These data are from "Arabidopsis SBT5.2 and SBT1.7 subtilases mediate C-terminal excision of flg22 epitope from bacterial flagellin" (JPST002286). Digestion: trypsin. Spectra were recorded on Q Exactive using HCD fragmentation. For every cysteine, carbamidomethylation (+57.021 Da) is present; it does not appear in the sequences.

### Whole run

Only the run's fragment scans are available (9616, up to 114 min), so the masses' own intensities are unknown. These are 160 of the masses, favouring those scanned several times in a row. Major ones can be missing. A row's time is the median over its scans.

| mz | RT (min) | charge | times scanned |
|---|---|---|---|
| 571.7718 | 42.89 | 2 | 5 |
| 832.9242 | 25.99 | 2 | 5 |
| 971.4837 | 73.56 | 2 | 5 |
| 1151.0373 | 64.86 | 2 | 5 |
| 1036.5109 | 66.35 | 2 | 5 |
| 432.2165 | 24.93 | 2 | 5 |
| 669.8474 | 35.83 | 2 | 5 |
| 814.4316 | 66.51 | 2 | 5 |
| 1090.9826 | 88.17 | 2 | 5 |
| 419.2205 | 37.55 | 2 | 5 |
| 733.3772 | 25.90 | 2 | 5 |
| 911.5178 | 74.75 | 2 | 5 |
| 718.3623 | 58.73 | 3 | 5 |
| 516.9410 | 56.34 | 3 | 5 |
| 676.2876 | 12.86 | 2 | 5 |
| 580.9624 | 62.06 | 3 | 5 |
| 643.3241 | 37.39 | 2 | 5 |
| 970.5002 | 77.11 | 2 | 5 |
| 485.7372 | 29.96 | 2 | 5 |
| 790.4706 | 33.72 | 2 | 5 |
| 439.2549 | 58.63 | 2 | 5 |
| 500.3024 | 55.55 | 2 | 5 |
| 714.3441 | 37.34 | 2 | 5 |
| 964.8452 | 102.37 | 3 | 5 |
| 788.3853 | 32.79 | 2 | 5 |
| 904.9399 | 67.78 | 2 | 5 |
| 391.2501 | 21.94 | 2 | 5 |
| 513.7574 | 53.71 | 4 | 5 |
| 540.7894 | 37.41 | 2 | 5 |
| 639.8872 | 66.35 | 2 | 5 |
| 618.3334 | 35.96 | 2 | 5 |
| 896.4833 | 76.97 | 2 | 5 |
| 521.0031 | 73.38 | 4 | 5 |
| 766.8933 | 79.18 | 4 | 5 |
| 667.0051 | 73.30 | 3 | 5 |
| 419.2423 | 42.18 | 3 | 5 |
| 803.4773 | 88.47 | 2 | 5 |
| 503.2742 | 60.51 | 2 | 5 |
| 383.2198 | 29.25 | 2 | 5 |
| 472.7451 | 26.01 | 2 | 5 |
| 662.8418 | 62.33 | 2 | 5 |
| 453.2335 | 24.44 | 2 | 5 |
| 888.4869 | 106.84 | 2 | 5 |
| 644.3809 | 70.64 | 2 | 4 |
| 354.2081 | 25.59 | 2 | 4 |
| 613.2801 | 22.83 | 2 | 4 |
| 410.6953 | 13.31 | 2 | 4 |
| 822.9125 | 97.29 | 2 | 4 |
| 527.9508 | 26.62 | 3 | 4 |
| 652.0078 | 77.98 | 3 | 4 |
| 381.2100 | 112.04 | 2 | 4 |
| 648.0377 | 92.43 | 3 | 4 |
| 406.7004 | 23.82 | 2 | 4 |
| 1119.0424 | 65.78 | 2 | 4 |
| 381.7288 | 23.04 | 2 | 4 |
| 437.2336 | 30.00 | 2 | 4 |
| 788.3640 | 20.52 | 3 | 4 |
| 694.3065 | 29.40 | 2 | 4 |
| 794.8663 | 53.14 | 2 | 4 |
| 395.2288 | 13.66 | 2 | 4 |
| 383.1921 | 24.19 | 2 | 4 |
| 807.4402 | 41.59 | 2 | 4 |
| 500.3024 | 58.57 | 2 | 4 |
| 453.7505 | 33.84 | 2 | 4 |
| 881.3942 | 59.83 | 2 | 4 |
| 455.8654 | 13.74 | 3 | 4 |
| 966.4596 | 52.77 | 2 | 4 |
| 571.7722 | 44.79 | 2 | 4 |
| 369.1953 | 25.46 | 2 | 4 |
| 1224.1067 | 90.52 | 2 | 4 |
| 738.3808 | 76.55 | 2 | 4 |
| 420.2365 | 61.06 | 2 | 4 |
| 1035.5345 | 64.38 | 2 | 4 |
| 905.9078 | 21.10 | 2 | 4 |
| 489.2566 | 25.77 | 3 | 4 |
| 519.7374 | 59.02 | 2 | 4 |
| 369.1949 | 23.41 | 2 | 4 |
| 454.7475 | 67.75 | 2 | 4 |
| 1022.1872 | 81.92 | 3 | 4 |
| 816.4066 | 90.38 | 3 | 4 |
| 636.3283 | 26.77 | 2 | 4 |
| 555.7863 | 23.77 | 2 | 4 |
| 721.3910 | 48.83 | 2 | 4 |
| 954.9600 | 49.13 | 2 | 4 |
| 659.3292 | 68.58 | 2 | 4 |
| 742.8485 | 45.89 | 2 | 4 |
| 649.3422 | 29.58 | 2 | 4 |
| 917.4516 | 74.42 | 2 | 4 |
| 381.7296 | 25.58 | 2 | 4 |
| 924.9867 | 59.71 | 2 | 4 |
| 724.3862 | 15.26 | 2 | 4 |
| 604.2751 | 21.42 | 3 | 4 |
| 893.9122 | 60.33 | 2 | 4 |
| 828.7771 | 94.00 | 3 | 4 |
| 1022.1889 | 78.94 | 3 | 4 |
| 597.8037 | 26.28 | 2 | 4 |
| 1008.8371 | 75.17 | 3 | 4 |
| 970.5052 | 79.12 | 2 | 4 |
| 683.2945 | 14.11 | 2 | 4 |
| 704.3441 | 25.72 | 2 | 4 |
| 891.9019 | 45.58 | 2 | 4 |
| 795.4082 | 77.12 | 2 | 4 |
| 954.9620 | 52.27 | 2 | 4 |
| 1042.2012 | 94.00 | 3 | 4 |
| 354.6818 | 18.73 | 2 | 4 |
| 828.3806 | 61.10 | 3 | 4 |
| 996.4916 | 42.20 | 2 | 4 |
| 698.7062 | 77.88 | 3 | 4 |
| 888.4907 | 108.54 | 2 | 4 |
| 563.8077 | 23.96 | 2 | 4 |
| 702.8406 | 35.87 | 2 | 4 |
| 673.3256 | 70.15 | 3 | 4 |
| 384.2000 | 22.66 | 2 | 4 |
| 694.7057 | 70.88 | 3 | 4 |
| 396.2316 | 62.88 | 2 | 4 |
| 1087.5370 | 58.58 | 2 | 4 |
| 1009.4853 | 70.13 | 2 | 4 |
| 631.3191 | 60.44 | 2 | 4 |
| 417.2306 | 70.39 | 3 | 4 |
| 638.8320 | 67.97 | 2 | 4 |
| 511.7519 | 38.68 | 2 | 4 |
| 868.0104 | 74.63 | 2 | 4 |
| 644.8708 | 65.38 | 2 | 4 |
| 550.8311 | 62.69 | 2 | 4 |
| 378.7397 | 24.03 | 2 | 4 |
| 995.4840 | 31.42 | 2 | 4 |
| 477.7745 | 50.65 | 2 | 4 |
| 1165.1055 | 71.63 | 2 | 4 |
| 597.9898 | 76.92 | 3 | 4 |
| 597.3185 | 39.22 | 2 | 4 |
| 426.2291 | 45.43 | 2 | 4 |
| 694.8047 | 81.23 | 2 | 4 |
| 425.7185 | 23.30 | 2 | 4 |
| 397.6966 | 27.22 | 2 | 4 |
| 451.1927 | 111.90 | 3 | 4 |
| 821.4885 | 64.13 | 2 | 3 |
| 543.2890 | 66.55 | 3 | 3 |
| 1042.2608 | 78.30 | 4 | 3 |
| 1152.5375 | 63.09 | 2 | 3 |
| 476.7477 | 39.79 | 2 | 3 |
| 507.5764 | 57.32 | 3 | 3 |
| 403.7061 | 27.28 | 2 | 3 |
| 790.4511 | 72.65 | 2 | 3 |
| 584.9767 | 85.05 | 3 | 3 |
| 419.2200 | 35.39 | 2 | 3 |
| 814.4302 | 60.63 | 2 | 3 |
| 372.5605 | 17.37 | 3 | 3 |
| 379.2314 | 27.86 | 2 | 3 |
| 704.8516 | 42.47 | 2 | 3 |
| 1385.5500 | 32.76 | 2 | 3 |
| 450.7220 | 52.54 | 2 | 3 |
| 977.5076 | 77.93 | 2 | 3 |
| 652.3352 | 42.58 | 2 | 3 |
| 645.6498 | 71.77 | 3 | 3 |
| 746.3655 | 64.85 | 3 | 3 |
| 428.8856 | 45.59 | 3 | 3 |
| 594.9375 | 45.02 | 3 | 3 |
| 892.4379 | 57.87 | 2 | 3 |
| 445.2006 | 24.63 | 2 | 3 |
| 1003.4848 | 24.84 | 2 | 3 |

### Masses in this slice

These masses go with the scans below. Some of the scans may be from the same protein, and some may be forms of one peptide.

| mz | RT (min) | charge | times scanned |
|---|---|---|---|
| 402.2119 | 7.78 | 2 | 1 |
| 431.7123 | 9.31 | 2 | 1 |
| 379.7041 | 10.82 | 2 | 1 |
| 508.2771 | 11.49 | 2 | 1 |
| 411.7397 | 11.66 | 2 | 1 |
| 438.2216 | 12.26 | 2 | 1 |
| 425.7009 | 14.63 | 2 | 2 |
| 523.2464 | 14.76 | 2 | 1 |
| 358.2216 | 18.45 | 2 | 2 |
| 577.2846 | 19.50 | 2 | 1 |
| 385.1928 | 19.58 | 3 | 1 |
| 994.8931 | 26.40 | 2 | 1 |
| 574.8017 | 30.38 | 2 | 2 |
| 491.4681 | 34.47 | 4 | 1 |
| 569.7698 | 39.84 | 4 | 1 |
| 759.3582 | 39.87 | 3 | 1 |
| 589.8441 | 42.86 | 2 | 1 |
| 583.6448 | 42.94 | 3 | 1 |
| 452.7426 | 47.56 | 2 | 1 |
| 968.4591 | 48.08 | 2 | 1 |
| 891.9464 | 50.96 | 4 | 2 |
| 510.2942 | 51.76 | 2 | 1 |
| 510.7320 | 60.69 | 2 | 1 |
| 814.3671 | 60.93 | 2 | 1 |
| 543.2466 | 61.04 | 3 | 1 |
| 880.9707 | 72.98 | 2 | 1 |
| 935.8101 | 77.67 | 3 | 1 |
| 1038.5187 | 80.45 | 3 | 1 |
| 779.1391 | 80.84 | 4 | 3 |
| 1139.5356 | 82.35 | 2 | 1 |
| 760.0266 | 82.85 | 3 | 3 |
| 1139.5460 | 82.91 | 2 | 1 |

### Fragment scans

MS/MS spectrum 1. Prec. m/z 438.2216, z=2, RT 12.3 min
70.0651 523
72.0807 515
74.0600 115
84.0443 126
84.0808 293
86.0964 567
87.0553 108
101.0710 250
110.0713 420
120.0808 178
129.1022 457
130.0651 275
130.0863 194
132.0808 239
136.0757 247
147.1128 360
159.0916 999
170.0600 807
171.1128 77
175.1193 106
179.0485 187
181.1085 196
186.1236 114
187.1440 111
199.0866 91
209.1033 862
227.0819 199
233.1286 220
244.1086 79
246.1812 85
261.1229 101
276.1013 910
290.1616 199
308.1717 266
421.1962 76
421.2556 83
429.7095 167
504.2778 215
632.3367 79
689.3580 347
Assignments:
- y1 +K, 147.11
- y2 +V, 246.18
- y5 +GSN, 504.28
- y6 +Q, 632.34
- y7 +G, 689.36
- b2 +WG, 244.11
- y1-H2O, 129.10
- y1-NH3, 130.09
- precursor-NH3²⁺, 429.71
- imm(V), 72.08
- imm(Q-NH3), 84.04
- imm(K-NH3), 84.08
- imm(N), 87.06
- imm(Q), 101.07
- imm(W), 159.09
Assignment: WGQGSNVK (prob. 99%)

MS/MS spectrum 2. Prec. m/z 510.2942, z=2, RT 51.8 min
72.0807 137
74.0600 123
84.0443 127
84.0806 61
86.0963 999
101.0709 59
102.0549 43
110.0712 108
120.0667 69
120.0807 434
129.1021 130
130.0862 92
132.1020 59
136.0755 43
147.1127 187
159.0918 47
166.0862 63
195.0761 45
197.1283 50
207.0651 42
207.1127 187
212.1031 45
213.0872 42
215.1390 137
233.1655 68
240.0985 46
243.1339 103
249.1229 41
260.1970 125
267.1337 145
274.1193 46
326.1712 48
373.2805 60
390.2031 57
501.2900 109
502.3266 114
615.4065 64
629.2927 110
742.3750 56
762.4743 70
Assignments:
- y1 +K, 147.11
- y2 +L, 260.20
- y3 +I, 373.28
- y4 +E, 502.33
- y5 +I, 615.41
- y6 +F, 762.47
- y1-H2O, 129.10
- y1-NH3, 130.09
- b2-H2O, 240.10
- b5-H2O, 629.29
- b6-H2O, 742.38
- a1, 101.07
- precursor-H2O²⁺, 501.29
- internal IE-CO, 215.14
- internal IE, 243.13
- internal EFI, 390.20
- imm(E-H2O), 84.04
- imm(K-NH3), 84.08
- imm(L/I), 86.10
- imm(E), 102.05
- imm(F), 120.08
Assignment: QEFIEILK (prob. 99%)

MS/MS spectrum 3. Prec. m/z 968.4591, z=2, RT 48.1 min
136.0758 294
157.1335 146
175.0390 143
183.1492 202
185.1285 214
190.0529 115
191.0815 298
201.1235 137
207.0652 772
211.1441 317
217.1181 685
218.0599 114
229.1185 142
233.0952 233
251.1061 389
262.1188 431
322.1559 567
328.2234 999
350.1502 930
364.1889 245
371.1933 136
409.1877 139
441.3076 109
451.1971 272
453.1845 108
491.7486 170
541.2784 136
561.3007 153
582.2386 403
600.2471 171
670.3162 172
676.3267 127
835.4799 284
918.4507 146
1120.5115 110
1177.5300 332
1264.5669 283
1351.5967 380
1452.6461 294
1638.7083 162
Assignments:
- y5, 561.30
- y6 +D, 676.33
- y8 +LE, 918.45
- y10 +SD, 1120.51
- y11 +G, 1177.53
- y12 +S, 1264.57
- y13 +S, 1351.60
- y14 +T, 1452.65
- y16 +DA, 1638.71
- b2 +AL, 185.13
- a2, 157.13
Assignment: ALIDATSSGSDLEDESGIR (prob. 99%)

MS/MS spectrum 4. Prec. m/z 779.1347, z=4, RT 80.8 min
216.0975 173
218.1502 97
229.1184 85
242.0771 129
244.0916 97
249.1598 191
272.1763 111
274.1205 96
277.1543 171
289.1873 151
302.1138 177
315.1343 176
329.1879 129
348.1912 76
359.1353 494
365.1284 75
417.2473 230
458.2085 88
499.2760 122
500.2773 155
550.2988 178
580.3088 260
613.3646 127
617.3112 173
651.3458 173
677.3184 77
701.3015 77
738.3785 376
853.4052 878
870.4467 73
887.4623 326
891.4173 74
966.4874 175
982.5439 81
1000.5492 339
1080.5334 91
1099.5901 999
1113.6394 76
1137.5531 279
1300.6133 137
Assignments:
- y2 +AK, 218.15
- y3 +A, 289.19
- y5 +GA, 417.25
- y6 +Y, 580.31
- y7 +A, 651.35
- y8 +S, 738.38
- y9 +D, 853.41
- y10 +I, 966.49
- y11 +N, 1080.53
- y12 +G, 1137.55
- y13 +Y, 1300.61
- b2 +LY, 277.15
- b3 +A, 348.19
- b9, 887.46
- b10 +I, 1000.55
- b11 +L, 1113.64
- b10-H2O, 982.54
- a2, 249.16
- internal SQ, 216.10
- internal ID, 229.12
- internal EN, 244.09
Assignment: LYASQGGPIILSQIENEYGNIDSAYGAAAK (prob. 90%)

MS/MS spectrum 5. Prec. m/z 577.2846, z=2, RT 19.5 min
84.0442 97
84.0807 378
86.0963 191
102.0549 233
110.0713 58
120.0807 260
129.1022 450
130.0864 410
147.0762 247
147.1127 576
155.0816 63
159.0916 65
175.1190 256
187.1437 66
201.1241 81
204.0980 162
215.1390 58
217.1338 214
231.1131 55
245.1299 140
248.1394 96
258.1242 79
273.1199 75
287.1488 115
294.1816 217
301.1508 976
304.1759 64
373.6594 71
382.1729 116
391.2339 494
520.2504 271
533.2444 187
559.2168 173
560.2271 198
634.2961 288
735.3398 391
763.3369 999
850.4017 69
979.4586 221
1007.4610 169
Assignments:
- y1 +K, 147.11
- y2 +F, 294.18
- y3 +P, 391.23
- y7, 850.40
- b2 +FR, 304.18
- b4 +TD, 520.25
- b5 +N, 634.30
- b6 +E, 763.34
- b6²⁺, 382.17
- b8 +PF, 1007.46
- y1-H2O, 129.10
- y1-NH3, 130.09
- b2-NH3, 287.15
- b6-NH3²⁺, 373.66
- a6, 735.34
- a8, 979.46
- internal PF-CO, 217.13
- internal PF, 245.13
- imm(E-H2O), 84.04
- imm(K-NH3), 84.08
- imm(E), 102.05
- imm(F), 120.08
Assignment: FRTDNEPFK (prob. 99%)

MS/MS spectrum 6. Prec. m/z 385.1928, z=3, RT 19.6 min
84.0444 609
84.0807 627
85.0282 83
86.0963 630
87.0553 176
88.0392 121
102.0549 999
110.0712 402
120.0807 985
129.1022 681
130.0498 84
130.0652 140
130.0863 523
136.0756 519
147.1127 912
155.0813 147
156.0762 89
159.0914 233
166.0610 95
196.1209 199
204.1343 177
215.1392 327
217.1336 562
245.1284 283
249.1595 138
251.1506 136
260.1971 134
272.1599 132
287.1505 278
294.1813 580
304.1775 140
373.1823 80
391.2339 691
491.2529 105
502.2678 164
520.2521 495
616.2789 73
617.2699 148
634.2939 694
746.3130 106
The same neutral mass as scan 5, in a different charge state and at about the same time. Recurring here: that scan's b2, b4, b5, y1, y2 and y3.
Assignments:
- y1 +K, 147.11
- y2 +F, 294.18
- y3 +P, 391.23
- y3²⁺, 196.12
- b2 +FR, 304.18
- b4 +TD, 520.25
- b5 +N, 634.29
- y1-H2O, 129.10
- y1-NH3, 130.09
- y4-H2O, 502.27
- b2-NH3, 287.15
- b5-H2O, 616.28
- b5-NH3, 617.27
- b6-NH3, 746.31
- internal PF-CO, 217.13
- internal PF, 245.13
- internal RTD, 373.18
- imm(E-H2O), 84.04
- imm(K-NH3), 84.08
- imm(N), 87.06
- imm(D), 88.04
- imm(E), 102.05
- imm(F), 120.08
Assignment: FRTDNEPFK (prob. 99%)

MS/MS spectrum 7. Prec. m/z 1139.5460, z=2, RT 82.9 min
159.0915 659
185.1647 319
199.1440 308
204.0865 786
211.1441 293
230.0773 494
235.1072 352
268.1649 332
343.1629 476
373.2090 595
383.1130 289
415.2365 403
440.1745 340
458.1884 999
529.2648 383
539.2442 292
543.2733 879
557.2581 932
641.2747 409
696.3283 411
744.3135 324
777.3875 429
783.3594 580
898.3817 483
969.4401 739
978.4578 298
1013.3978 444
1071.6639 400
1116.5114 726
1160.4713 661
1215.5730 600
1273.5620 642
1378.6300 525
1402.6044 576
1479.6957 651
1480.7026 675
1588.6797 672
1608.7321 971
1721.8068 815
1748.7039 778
Assignments:
- y3 +PEK, 373.21
- y6 +GHE, 696.33
- y7 +S, 783.36
- y8 +W, 969.44
- y9 +F, 1116.51
- y10 +V, 1215.57
- y11 +Y, 1378.63
- y12 +T, 1479.70
- y13 +E, 1608.73
- y14 +I, 1721.81
- b3 +DGG, 230.08
- b4 +L, 343.16
- b5 +D, 458.19
- b6 +V, 557.26
- b5-H2O, 440.17
- b6-H2O, 539.24
- a6, 529.26
- imm(W), 159.09
- y12 iso1, 1480.70
Assignment: DGGLDVIETYVFWSGHEPEK (prob. 90%)

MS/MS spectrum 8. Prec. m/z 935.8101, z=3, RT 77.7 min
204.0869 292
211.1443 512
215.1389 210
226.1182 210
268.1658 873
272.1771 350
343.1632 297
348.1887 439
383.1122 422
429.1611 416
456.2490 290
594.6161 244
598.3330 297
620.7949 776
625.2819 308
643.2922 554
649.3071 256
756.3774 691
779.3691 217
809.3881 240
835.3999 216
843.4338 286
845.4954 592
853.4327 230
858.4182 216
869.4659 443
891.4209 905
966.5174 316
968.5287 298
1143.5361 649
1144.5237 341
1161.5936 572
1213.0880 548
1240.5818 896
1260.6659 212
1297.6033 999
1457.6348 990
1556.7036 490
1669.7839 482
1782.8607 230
Assignments:
- y4, 348.19
- y6 +HI, 598.33
- y8 +ME, 858.42
- y11 +PGM, 1143.54
- y12 +P, 1240.58
- y12²⁺, 620.79
- y13 +G, 1297.60
- y13²⁺, 649.31
- y14 +C, 1457.63
- y15 +V, 1556.70
- y16 +L, 1669.78
- y16²⁺, 835.40
- y17 +I, 1782.86
- y23²⁺, 1213.09
- b3 +GLP, 268.17
- internal LP, 211.14
- internal TL, 215.14
- internal PTDD, 429.16
- internal PTDDTL, 643.29
Assignment: GLPLPTDDTLILVCGPPGMMEHISGGK (prob. 90%)

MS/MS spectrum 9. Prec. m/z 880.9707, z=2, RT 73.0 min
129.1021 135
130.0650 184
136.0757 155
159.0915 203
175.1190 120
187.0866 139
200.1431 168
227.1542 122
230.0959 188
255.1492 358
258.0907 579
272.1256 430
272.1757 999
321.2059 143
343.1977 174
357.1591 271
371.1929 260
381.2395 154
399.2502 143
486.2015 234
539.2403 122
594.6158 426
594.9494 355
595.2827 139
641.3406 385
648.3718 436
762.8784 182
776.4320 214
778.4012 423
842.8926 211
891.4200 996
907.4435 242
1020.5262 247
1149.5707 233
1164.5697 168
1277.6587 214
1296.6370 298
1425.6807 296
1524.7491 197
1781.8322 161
Assignments:
- y5, 648.37
- y7 +GA, 776.43
- y10 +DCI, 1164.57
- y11 +L, 1277.66
- b3 +GVD, 272.13
- b4 +V, 371.19
- a2, 129.10
- a4, 343.20
- imm(Y), 136.08
Assignment: GVDVILDCIGAPYLQK (prob. 90%)

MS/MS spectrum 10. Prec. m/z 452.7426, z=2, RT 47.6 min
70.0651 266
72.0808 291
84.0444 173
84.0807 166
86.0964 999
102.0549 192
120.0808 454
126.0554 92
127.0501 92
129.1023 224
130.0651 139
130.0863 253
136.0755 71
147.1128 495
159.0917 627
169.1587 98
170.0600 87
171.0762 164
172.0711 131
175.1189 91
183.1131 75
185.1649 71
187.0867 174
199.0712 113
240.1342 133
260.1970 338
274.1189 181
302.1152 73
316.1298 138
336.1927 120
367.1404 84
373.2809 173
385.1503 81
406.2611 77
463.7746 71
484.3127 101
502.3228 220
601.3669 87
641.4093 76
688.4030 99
Assignments:
- y1 +K, 147.11
- y2 +L, 260.20
- y3 +I, 373.28
- y4 +E, 502.32
- y5 +W, 688.40
- y1-H2O, 129.10
- y1-NH3, 130.09
- y4-H2O, 484.31
- y5-NH3²⁺, 336.19
- b2-H2O, 199.07
- b3-H2O, 385.15
- a1, 102.05
- internal SW, 274.12
- internal WE, 316.13
- imm(E-H2O), 84.04
- imm(K-NH3), 84.08
- imm(L/I), 86.10
- imm(W), 159.09
Assignment: ESWEILK (prob. 98%)

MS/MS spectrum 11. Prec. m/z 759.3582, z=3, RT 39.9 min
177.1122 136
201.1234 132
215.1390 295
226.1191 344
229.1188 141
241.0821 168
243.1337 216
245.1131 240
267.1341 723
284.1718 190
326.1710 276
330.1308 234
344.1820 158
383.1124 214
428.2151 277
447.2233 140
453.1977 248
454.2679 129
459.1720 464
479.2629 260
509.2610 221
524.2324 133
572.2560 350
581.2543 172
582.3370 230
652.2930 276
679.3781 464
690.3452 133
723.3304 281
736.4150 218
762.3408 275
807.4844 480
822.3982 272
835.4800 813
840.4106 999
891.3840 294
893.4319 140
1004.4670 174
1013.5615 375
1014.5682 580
Assignments:
- y2 +HK, 284.17
- y6, 762.34
- y7 +E, 891.38
- y8 +L, 1004.47
- b7, 840.41
- b2-H2O, 241.08
- b7-H2O, 822.40
- internal TLE-H2O, 326.17
- internal TLE, 344.18
- internal EVKP, 454.27
Assignment: EEEVKPQETTTLESEFDHK (prob. 90%)

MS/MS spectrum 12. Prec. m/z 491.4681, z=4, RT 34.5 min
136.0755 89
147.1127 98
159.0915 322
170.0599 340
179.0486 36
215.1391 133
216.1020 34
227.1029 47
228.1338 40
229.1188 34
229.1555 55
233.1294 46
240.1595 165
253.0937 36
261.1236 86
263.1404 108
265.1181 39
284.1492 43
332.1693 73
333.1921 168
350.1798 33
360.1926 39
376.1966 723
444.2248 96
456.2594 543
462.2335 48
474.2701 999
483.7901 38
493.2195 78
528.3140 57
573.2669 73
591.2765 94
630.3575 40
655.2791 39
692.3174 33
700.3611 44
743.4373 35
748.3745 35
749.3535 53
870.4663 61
Assignments:
- y1 +K, 147.11
- y2 +W, 333.19
- y3 +E, 462.23
- y4 +E, 591.28
- y5 +T, 692.32
- y3-H2O, 444.22
- y4-H2O, 573.27
- imm(Y), 136.08
- imm(W), 159.09
Assignment: WEYDHKPEEGTEEWK (prob. 90%)

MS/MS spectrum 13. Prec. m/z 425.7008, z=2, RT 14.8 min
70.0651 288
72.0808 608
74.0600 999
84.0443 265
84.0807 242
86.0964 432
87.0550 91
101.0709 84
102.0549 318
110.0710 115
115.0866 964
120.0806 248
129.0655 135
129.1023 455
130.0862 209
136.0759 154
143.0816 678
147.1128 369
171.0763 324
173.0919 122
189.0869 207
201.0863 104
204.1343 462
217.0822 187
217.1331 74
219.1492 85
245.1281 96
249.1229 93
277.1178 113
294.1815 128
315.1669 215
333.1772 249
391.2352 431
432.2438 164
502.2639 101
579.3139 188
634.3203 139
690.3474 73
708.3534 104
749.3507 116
Against scan 5, the neutral mass is about 303.17 Da lighter. Shared peaks include that scan's y1, y2 and y3. Shifted by that mass: scan 5's b4 to 217.08 (b2 here).
Assignments:
- y1 +K, 147.11
- y2 +F, 294.18
- y3 +P, 391.24
- y5 +NE, 634.32
- y6 +D, 749.35
- b2 +TD, 217.08
- y1-H2O, 129.10
- y1-NH3, 130.09
- y4-H2O, 502.26
- a1, 74.06
- a2, 189.09
- imm(P), 70.07
- imm(E-H2O), 84.04
- imm(K-NH3), 84.08
- imm(N), 87.06
- imm(E), 102.05
- imm(F), 120.08
Assignment: TDNEPFK (prob. 99%)
Apparently also in the isolation window: AAEFVEGK (2+), giving b2 143.08, y2 204.13, y3 333.18, y4 432.24, y5 579.31, y6 708.35

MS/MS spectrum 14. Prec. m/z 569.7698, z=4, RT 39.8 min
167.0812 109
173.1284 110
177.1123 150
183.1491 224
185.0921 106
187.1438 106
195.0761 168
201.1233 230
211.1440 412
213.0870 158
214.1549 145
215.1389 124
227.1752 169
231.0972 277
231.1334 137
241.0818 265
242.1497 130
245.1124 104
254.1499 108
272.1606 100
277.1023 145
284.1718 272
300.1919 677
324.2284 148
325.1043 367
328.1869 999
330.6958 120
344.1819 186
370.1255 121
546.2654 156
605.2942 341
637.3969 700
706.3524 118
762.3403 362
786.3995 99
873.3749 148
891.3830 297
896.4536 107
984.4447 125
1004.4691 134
Same neutral mass as scan 11, in a different charge state and at about the same time. Recurring here: that scan's y2, y6, y7 and y8.
Assignments:
- y2 +HK, 284.17
- y4 +FD, 546.27
- y6 +SE, 762.34
- y7 +E, 891.38
- y8 +L, 1004.47
- y7-H2O, 873.37
- b2-H2O, 241.08
- b3-H2O, 370.13
- a2, 231.10
- internal TLE, 344.18
Assignment: EEEVKPQETTTLESEFDHK (prob. 90%)

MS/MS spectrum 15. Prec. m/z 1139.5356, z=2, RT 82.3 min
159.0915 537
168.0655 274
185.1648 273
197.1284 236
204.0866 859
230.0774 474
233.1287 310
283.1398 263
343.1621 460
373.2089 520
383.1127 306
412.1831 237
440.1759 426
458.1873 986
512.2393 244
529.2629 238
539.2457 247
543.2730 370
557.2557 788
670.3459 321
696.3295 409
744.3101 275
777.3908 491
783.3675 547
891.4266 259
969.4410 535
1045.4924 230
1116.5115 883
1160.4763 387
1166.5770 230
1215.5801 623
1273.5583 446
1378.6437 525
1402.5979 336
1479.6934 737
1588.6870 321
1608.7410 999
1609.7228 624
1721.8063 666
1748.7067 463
Same precursor as scan 7. The peaks in common include that scan's y7, y8, y9, y10, y11, y12, y13 and y14.
Assignments:
- y3 +PEK, 373.21
- y6 +GHE, 696.33
- y7 +S, 783.37
- y8 +W, 969.44
- y9 +F, 1116.51
- y10 +V, 1215.58
- y11 +Y, 1378.64
- y12 +T, 1479.69
- y13 +E, 1608.74
- y14 +I, 1721.81
- b3 +DGG, 230.08
- b4 +L, 343.16
- b5 +D, 458.19
- b6 +V, 557.26
- b7 +I, 670.35
- b5-H2O, 440.18
- b6-H2O, 539.25
- b10-H2O, 1045.49
- a6, 529.26
- imm(W), 159.09
Assignment: DGGLDVIETYVFWSGHEPEK (prob. 99%)

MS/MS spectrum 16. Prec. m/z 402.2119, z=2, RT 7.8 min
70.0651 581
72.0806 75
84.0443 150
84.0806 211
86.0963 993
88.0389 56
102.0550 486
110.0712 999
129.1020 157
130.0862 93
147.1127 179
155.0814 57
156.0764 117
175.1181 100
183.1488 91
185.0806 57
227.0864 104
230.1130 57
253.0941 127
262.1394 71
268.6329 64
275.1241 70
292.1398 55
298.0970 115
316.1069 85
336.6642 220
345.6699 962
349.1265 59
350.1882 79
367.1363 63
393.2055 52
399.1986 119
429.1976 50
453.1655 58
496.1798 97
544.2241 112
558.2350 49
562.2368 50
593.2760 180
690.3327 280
Assignments:
- y1 +K, 147.11
- y2 +D, 262.14
- y3 +H, 399.20
- y4²⁺ +H, 268.63
- y5 +G, 593.28
- y6 +P, 690.33
- y6²⁺, 345.67
- y1-H2O, 129.10
- y1-NH3, 130.09
- y6-H2O²⁺, 336.66
- a2, 183.15
- precursor-H2O²⁺, 393.21
- internal PG, 155.08
- internal HD, 253.09
- internal HH, 275.12
- internal PGH, 292.14
- internal PGHH, 429.20
- internal PGHHD, 544.22
- imm(P), 70.07
- imm(K-NH3), 84.08
- imm(L/I), 86.10
- imm(D), 88.04
- imm(H), 110.07
Assignment: LPGHHDK (prob. 99%)

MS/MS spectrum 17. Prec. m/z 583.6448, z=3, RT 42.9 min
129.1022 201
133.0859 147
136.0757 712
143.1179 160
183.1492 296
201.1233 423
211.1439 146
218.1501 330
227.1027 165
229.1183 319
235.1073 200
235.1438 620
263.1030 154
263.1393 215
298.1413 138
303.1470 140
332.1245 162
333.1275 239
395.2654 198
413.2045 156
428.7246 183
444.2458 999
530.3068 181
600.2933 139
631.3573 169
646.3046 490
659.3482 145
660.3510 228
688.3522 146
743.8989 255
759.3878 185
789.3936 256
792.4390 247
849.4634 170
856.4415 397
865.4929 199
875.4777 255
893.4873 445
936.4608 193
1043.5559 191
Assignments:
- y2 +AK, 218.15
- y4 +PE, 444.25
- y6 +SD, 646.30
- y7 +I, 759.39
- y8 +P, 856.44
- y8²⁺, 428.72
- y13²⁺, 743.90
- b2 +YV, 263.14
- b6, 792.44
- b7 +T, 893.49
- y1-H2O, 129.10
- y2-NH3, 201.12
- b7-H2O, 875.48
- a2, 235.14
- a7, 865.49
- internal PI-CO, 183.15
- internal PI, 211.14
- internal PE, 227.10
- internal PEA, 298.14
- internal PISD, 413.20
- internal IRPY, 530.31
- imm(Y), 136.08
Assignment: YVIRPYTPISDPEAK (prob. 99%)

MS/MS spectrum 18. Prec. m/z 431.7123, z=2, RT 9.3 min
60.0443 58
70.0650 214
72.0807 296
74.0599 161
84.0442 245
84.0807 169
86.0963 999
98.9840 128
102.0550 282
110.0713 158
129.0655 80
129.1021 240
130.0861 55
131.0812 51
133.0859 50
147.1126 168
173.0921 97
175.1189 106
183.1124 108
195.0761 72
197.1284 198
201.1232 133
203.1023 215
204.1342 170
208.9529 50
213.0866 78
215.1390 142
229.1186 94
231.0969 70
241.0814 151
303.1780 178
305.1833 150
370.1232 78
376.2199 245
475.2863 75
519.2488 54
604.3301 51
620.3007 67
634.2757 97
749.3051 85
Assignments:
- y1 +K, 147.11
- y2 +G, 204.13
- y3 +T, 305.18
- y4 +A, 376.22
- y5 +V, 475.29
- y6 +E, 604.33
- y1-H2O, 129.10
- y1-NH3, 130.09
- b2-H2O, 241.08
- b3-H2O, 370.12
- a1, 102.06
- a2, 231.10
- imm(V), 72.08
- imm(T), 74.06
- imm(E-H2O), 84.04
- imm(K-NH3), 84.08
Assignment: EEEVATGK (prob. 99%)

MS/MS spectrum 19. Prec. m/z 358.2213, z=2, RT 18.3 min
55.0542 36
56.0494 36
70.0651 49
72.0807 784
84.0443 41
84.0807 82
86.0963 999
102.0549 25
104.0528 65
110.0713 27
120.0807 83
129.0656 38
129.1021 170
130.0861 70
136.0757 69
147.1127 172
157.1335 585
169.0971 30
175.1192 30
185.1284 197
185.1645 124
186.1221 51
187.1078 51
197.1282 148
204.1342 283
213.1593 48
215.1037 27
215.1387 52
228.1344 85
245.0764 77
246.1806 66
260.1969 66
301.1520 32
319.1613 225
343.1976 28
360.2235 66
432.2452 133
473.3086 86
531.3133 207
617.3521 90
Assignments:
- y1 +K, 147.11
- y2 +G, 204.13
- y3 +D, 319.16
- y4 +I, 432.25
- y5 +V, 531.31
- b2 +AL, 185.13
- y1-H2O, 129.10
- y1-NH3, 130.09
- y2-H2O, 186.12
- y2-NH3, 187.11
- y3-H2O, 301.15
- a2, 157.13
- internal LV-CO, 185.16
- internal LV, 213.16
- imm(V), 72.08
- imm(K-NH3), 84.08
- imm(L/I), 86.10
Assignment: ALVIDGK (prob. 85%)

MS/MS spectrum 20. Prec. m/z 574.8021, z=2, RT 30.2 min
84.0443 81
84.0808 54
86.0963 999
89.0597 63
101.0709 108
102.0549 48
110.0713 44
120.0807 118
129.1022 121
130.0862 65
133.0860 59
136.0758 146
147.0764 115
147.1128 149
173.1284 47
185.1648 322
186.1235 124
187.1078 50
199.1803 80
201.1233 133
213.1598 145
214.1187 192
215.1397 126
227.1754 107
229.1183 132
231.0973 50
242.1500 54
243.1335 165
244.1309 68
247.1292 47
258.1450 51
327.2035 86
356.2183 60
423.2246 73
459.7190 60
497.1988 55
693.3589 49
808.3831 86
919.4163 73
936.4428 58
Assignments:
- y1 +K, 147.11
- y3 +FE, 423.22
- y6 +GNV, 693.36
- y7 +D, 808.38
- y8 +Q, 936.44
- b2 +VL, 213.16
- y1-H2O, 129.10
- y1-NH3, 130.09
- y2-H2O, 258.15
- y8-NH3, 919.42
- y8-H2O²⁺, 459.72
- a2, 185.16
- internal NV-CO, 186.12
- internal NV, 214.12
- internal LQ, 242.15
- imm(E-H2O), 84.04
- imm(K-NH3), 84.08
- imm(L/I), 86.10
- imm(Q), 101.07
- imm(E), 102.05
- imm(F), 120.08
Assignment: VLQDGNVFEK (prob. 99%)

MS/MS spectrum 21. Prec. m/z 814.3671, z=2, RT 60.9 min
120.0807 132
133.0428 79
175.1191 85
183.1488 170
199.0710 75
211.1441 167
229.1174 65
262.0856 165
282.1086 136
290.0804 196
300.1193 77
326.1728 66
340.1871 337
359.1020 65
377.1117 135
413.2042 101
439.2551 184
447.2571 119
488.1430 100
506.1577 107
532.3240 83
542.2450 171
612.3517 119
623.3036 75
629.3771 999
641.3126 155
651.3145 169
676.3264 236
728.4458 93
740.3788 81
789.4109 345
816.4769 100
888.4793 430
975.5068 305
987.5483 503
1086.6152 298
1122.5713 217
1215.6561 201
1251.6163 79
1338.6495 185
Assignments:
- y1 +R, 175.12
- y4 +PFL, 532.32
- y5 +P, 629.38
- y6 +V, 728.45
- y8 +CS, 975.51
- y9 +F, 1122.57
- y10 +E, 1251.62
- y11 +S, 1338.65
- b2 +CE, 290.08
- b3 +S, 377.11
- b4 +E, 506.16
- y5-NH3, 612.35
- b3-H2O, 359.10
- b4-H2O, 488.14
- a1, 133.04
- a2, 262.09
- imm(F), 120.08
Assignment: CESEFCSVPPFLR (prob. 99%)
Apparently also in the isolation window: DSPLEVVVLNDSGGVK (2+), giving b3 300.12, b4 413.20, y5 447.26, b5 542.25, b6 641.31, y7 676.33, b7 740.38, y8 789.41, y9 888.48, y10 987.55, y11 1086.62, y12 1215.66

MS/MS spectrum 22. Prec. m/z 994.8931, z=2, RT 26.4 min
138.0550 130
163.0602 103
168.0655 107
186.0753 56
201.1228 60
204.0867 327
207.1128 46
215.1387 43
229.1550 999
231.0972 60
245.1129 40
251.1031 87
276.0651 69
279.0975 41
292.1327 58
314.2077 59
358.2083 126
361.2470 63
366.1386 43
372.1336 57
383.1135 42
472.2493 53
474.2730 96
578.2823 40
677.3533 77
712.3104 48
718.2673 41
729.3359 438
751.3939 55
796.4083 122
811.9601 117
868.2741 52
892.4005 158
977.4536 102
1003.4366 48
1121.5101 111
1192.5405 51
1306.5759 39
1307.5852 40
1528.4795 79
Assignments:
- y3 +PNK, 358.21
- y4 +N, 472.25
- y6 +PC, 729.34
- y7 +Y, 892.40
- y9 +TQ, 1121.51
- y10 +A, 1192.54
- y11 +N, 1306.58
- b2 +DY, 279.10
- b7, 868.27
- y6-NH3, 712.31
- y8-NH3, 1003.44
- a2, 251.10
- internal PCN, 372.13
- y11 iso1, 1307.59
Assignment: DYCDENATQYPCNPNK (prob. 99%)

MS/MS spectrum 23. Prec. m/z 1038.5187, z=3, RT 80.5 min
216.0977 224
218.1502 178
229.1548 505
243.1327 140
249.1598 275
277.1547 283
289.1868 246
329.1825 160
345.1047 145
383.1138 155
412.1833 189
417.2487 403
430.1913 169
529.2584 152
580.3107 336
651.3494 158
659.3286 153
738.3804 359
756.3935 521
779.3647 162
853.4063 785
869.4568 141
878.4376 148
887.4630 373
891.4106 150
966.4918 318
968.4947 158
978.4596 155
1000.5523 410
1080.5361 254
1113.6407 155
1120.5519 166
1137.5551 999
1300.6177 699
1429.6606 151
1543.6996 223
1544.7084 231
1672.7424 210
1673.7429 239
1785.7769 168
The same neutral mass as scan 4, in a different charge state and at about the same time. Shared peaks include scan 4's y6, y7, y8, y9, y10, y11, y12 and y13.
Assignments:
- y2 +AK, 218.15
- y3 +A, 289.19
- y5 +GA, 417.25
- y6 +Y, 580.31
- y7 +A, 651.35
- y8 +S, 738.38
- y9 +D, 853.41
- y10 +I, 966.49
- y11 +N, 1080.54
- y12 +G, 1137.56
- y13 +Y, 1300.62
- y14 +E, 1429.66
- y15 +N, 1543.70
- y16 +E, 1672.74
- b2 +LY, 277.15
- b9, 887.46
- b10 +I, 1000.55
- b11 +L, 1113.64
- b9-H2O, 869.46
- a2, 249.16
- internal SQ, 216.10
- internal IE, 243.13
- internal LSQ, 329.18
- internal NIDS, 430.19
- y15 iso1, 1544.71
- y16 iso1, 1673.74
Assignment: LYASQGGPIILSQIENEYGNIDSAYGAAAK (prob. 99%)

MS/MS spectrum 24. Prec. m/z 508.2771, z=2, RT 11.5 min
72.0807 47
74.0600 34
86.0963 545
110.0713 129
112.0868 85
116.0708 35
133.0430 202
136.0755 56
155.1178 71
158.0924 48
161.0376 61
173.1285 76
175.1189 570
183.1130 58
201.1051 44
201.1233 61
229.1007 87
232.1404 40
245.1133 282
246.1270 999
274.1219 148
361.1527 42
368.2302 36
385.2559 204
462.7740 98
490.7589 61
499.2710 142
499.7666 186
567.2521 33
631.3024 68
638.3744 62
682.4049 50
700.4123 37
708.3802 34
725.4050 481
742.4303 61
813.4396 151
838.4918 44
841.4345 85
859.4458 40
Assignments:
- y1 +R, 175.12
- y3 +PI, 385.26
- y6 +SNR, 742.43
- b2 +CI, 274.12
- b3 +S, 361.15
- b5 +NR, 631.30
- b7 +PI, 841.43
- y1-NH3, 158.09
- y3-NH3, 368.23
- y5-NH3, 638.37
- y6-NH3, 725.41
- y7-NH3, 838.49
- a1, 133.04
- a2, 246.13
- a7, 813.44
- precursor-H2O²⁺, 499.27
- precursor-NH3²⁺, 499.77
- internal IS-CO, 173.13
- internal IS-H2O, 183.11
- internal IS, 201.12
- imm(L/I), 86.10
- imm(R-NH3), 112.09
Assignment: CISNRPIR (prob. 95%)

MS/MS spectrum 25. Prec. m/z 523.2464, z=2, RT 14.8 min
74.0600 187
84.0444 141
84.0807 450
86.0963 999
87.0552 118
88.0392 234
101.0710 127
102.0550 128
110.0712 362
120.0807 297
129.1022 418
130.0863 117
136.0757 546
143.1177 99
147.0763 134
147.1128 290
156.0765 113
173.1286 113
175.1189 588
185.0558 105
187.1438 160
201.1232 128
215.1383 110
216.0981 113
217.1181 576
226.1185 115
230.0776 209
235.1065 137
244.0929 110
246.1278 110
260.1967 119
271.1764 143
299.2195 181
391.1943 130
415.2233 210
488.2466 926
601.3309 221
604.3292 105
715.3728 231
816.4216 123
Assignments:
- y1 +R, 175.12
- y3 +SE, 391.19
- y4 +P, 488.25
- y5 +L, 601.33
- y6 +N, 715.37
- y7 +T, 816.42
- b2 +DN, 230.08
- a1, 88.04
- imm(T), 74.06
- imm(E-H2O), 84.04
- imm(L/I), 86.10
- imm(N), 87.06
- imm(E), 102.06
Assignment: DNTNLPSER (prob. 99%)

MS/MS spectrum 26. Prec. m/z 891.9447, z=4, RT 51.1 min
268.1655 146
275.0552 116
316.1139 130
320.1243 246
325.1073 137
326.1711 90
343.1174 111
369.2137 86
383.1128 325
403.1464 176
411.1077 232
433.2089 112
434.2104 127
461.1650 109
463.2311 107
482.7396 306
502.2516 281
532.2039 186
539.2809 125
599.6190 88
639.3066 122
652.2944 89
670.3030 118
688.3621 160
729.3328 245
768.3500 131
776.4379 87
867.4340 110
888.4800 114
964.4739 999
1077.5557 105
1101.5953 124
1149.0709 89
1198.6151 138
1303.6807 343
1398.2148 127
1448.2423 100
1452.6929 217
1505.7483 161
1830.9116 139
Assignments:
- y4, 502.25
- y5 +H, 639.31
- y6 +E, 768.35
- y7²⁺ +V, 434.21
- y8 +P, 964.47
- y8²⁺, 482.74
- y9 +L, 1077.56
- y9²⁺, 539.28
- y13, 1505.75
- y16 +PVE, 1830.91
- y20²⁺, 1149.07
- y21²⁺ +V, 1198.62
- y23²⁺ +PL, 1303.68
- y26²⁺ +TST, 1448.24
- b3 +AED, 316.11
- b4 +S, 403.15
- b7 +PAV, 670.30
- b7-H2O, 652.29
- internal PAV, 268.17
- internal PVE, 326.17
- internal PAVT, 369.21
- internal EHPV, 463.23
Assignment: AEDSPAVTSTPLVVTEHPVEPTTELPVEHPEEK (prob. 90%)

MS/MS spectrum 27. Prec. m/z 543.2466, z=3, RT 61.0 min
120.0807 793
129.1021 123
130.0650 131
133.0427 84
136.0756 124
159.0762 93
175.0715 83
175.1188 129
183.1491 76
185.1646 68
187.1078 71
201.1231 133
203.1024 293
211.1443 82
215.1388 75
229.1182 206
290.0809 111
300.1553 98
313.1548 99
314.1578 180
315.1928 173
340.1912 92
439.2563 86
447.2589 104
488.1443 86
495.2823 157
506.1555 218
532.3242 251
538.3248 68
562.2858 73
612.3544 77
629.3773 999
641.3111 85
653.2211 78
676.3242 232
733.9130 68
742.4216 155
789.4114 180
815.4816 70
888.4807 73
Same neutral mass as scan 21, in a different charge state and at about the same time. Recurring here: that scan's b2, b4, y1, y4 and y5.
Assignments:
- y1 +R, 175.12
- y4 +PFL, 532.32
- y5 +P, 629.38
- y5²⁺, 315.19
- y7 +SV, 815.48
- b2 +CE, 290.08
- b4 +SE, 506.16
- b5 +F, 653.22
- y5-NH3, 612.35
- b4-H2O, 488.14
- a1, 133.04
- internal SV, 187.11
- imm(F), 120.08
Assignment: CESEFCSVPPFLR (prob. 99%)

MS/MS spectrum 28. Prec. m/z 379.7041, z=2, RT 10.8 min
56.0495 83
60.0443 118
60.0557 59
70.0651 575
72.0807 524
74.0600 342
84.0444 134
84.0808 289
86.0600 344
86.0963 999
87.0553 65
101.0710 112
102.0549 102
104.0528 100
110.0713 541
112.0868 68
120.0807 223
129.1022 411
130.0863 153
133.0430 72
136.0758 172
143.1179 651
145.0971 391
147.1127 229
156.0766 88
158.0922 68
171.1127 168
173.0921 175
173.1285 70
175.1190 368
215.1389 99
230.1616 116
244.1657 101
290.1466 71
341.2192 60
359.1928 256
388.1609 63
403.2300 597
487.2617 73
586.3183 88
Assignments:
- y1 +K, 147.11
- y3 +PD, 359.19
- y5 +LN, 586.32
- b2 +TA, 173.09
- y1-H2O, 129.10
- y1-NH3, 130.09
- a1, 74.06
- a2, 145.10
- imm(P), 70.07
- imm(K-NH3), 84.08
- imm(L/I), 86.10
- imm(N), 87.06
Assignment: TALNPDK (prob. 90%)

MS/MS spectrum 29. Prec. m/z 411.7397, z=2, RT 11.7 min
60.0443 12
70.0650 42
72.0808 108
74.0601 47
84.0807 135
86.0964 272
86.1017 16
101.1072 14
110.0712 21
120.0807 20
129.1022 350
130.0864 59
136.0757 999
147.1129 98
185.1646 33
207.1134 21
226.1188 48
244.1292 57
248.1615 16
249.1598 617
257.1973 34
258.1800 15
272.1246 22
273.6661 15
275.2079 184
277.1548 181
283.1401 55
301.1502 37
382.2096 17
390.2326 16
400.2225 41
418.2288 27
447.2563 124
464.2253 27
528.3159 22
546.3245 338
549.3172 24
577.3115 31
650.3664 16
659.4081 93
Assignments:
- y1 +K, 147.11
- y2 +K, 275.21
- y3 +D, 390.23
- y4 +G, 447.26
- y5 +V, 546.32
- y5²⁺, 273.67
- y6 +L, 659.41
- b2 +YL, 277.15
- y1-H2O, 129.10
- y1-NH3, 130.09
- y2-H2O, 257.20
- y2-NH3, 258.18
- y5-H2O, 528.32
- a2, 249.16
- internal DK, 244.13
- internal VGD, 272.12
- internal GDK, 301.15
- internal VGDK, 400.22
- imm(V), 72.08
- imm(K-NH3), 84.08
- imm(L/I), 86.10
- imm(K), 101.11
- imm(Y), 136.08
Assignment: YLVGDKK (prob. 99%)

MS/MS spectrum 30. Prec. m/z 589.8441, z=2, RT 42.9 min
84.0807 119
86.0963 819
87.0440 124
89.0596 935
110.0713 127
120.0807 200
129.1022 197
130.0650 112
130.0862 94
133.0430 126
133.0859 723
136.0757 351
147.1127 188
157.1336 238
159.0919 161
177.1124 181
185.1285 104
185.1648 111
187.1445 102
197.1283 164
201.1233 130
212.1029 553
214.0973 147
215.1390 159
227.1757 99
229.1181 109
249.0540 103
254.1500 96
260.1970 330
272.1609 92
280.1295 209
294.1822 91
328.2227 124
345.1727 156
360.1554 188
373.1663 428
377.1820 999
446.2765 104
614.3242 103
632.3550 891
Assignments: nothing assigned
Assignment: unidentified

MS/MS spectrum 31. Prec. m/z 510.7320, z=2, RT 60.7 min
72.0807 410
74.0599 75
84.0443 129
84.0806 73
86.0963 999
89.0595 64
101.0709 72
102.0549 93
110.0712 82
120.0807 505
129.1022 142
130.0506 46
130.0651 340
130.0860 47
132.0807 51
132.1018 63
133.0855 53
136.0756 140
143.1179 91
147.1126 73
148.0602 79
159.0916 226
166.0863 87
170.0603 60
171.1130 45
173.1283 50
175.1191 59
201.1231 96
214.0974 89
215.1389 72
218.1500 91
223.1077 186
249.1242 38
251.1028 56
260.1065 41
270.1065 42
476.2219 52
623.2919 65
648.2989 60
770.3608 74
Assignments:
- y1 +K, 147.11
- y2 +A, 218.15
- y5 +WED, 648.30
- y1-H2O, 129.10
- y1-NH3, 130.09
- y2-NH3, 201.12
- imm(E-H2O), 84.04
- imm(K-NH3), 84.08
- imm(E), 102.05
- imm(W), 159.09
Assignment: WWWEDAK (prob. 90%)

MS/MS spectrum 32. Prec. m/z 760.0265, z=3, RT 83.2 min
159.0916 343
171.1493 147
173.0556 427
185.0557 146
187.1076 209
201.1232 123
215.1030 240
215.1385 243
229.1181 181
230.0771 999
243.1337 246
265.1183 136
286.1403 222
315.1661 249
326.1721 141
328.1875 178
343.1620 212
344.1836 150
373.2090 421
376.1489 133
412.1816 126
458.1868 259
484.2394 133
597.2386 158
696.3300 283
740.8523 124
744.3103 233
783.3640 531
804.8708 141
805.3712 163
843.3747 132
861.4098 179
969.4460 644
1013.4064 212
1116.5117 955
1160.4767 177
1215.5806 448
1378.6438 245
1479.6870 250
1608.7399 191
Same neutral mass as scan 15, in a different charge state. The peaks in common include that scan's y6, y7, y8, y9, y10, y11, y12 and y13.
Assignments:
- y3 +PEK, 373.21
- y3²⁺, 187.11
- y6 +GHE, 696.33
- y7 +S, 783.36
- y8 +W, 969.45
- y9 +F, 1116.51
- y10 +V, 1215.58
- y11 +Y, 1378.64
- y12 +T, 1479.69
- y13 +E, 1608.74
- y13²⁺, 804.87
- y14²⁺ +I, 861.41
- b2 +DG, 173.06
- b3 +G, 230.08
- b4 +L, 343.16
- b5 +D, 458.19
- y4-H2O, 484.24
- a4, 315.17
- internal LD-CO, 201.12
- internal DV, 215.10
- internal IE-CO, 215.14
- internal LD, 229.12
- internal IE, 243.13
- internal TY, 265.12
- internal GLD, 286.14
- internal IET-H2O, 326.17
- internal LDV, 328.19
- internal IET, 344.18
- imm(W), 159.09
- y13²⁺ iso1, 805.37
Assignment: DGGLDVIETYVFWSGHEPEK (prob. 99%)

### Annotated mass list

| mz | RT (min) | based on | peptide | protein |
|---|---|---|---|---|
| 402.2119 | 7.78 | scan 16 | LPGHHDK | COR47 |
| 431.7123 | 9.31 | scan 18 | EEEVATGK | PATL2 |
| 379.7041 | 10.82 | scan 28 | TALNPDK | CBR2 |
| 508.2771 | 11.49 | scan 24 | CISNRPIR | ENODL19 |
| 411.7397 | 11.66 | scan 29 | YLVGDKK | ENODL19 |
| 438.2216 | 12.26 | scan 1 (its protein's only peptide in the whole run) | WGQGSNVK | ATTI1 (rests on one peptide) |
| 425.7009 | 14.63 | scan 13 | TDNEPFK | BGAL8 (or a close relative) |
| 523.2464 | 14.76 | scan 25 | DNTNLPSER | CLPP3 |
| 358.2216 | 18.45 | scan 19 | ALVIDGK | BGAL8 (or a close relative) |
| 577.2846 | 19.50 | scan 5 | FRTDNEPFK | BGAL8 (or a close relative) |
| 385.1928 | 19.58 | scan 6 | FRTDNEPFK | BGAL8 (or a close relative) |
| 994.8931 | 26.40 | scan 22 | DYCDENATQYPCNPNK | EP3 |
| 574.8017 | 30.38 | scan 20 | VLQDGNVFEK | CPX1 |
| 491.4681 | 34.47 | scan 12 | WEYDHKPEEGTEEWK | CPX1 (or a close relative) |
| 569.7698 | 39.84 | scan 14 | EEEVKPQETTTLESEFDHK | COR47 |
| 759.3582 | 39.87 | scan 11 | EEEVKPQETTTLESEFDHK | COR47 |
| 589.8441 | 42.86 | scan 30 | unassigned | - |
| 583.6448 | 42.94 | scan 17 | YVIRPYTPISDPEAK | CBR2 |
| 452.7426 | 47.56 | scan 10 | ESWEILK | AHB2 |
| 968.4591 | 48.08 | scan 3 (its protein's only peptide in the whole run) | ALIDATSSGSDLEDESGIR | Aspartyl aminopeptidase-like protein (Q8LF32) (rests on one peptide) |
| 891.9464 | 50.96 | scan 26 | AEDSPAVTSTPLVVTEHPVEPTTELPVEHPEEK | COR47 |
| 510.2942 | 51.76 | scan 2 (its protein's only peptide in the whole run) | QEFIEILK | GSTU27 (rests on one peptide) |
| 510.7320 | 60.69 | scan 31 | WWWEDAK | APR2 (or a close relative) |
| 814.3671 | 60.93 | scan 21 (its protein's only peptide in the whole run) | CESEFCSVPPFLR | PLA2-ALPHA (rests on one peptide) |
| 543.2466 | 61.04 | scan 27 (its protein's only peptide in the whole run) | CESEFCSVPPFLR | PLA2-ALPHA (rests on one peptide) |
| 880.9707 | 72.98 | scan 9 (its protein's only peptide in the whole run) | GVDVILDCIGAPYLQK | Aspergillus nuclease S1 (A0A7G2EZ87) (rests on one peptide) |
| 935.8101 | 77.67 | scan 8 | GLPLPTDDTLILVCGPPGMMEHISGGK | CBR2 |
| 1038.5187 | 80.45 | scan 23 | LYASQGGPIILSQIENEYGNIDSAYGAAAK | BGAL8 |
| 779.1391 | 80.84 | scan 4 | LYASQGGPIILSQIENEYGNIDSAYGAAAK | BGAL8 |
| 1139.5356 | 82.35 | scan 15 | DGGLDVIETYVFWSGHEPEK | BGAL8 |
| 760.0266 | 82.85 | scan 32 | DGGLDVIETYVFWSGHEPEK | BGAL8 |
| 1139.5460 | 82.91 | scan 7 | DGGLDVIETYVFWSGHEPEK | BGAL8 |

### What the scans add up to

- Scans 4, 5, 6, 7, 13, 15, 19, 23 and 32: 5 peptides of Beta-galactosidase 8 (BGAL8, Q9SCV4, Arabidopsis thaliana). These scans cover residues 38-44, 72-91, 145-153 and 172-201 of its 852 residues. 3 of the peptides could also come from a close relative.
- Scans 8, 17 and 28: 3 peptides of NADH-cytochrome b5 reductase-like protein (CBR2, P83291, Arabidopsis thaliana). These scans cover residues 71-77, 130-144 and 276-302 of its 328 residues.
- Scans 11, 14, 16 and 26: 3 peptides of Dehydrin COR47 (COR47, P31168, Arabidopsis thaliana). These scans cover residues 42-60, 147-153 and 202-234 of its 265 residues.
- Scans 12 and 20: 2 peptides of Coproporphyrinogen-III oxidase 1, chloroplastic (CPX1, Q9LR75, Arabidopsis thaliana). These scans cover residues 125-134 and 360-374 of its 386 residues. 1 of the peptides could also come from a close relative.
- Scans 24 and 29: 2 peptides of Early nodulin-like protein 19 (ENODL19, Q9STZ8, Arabidopsis thaliana). These scans cover residues 29-35 and 80-87 of its 141 residues.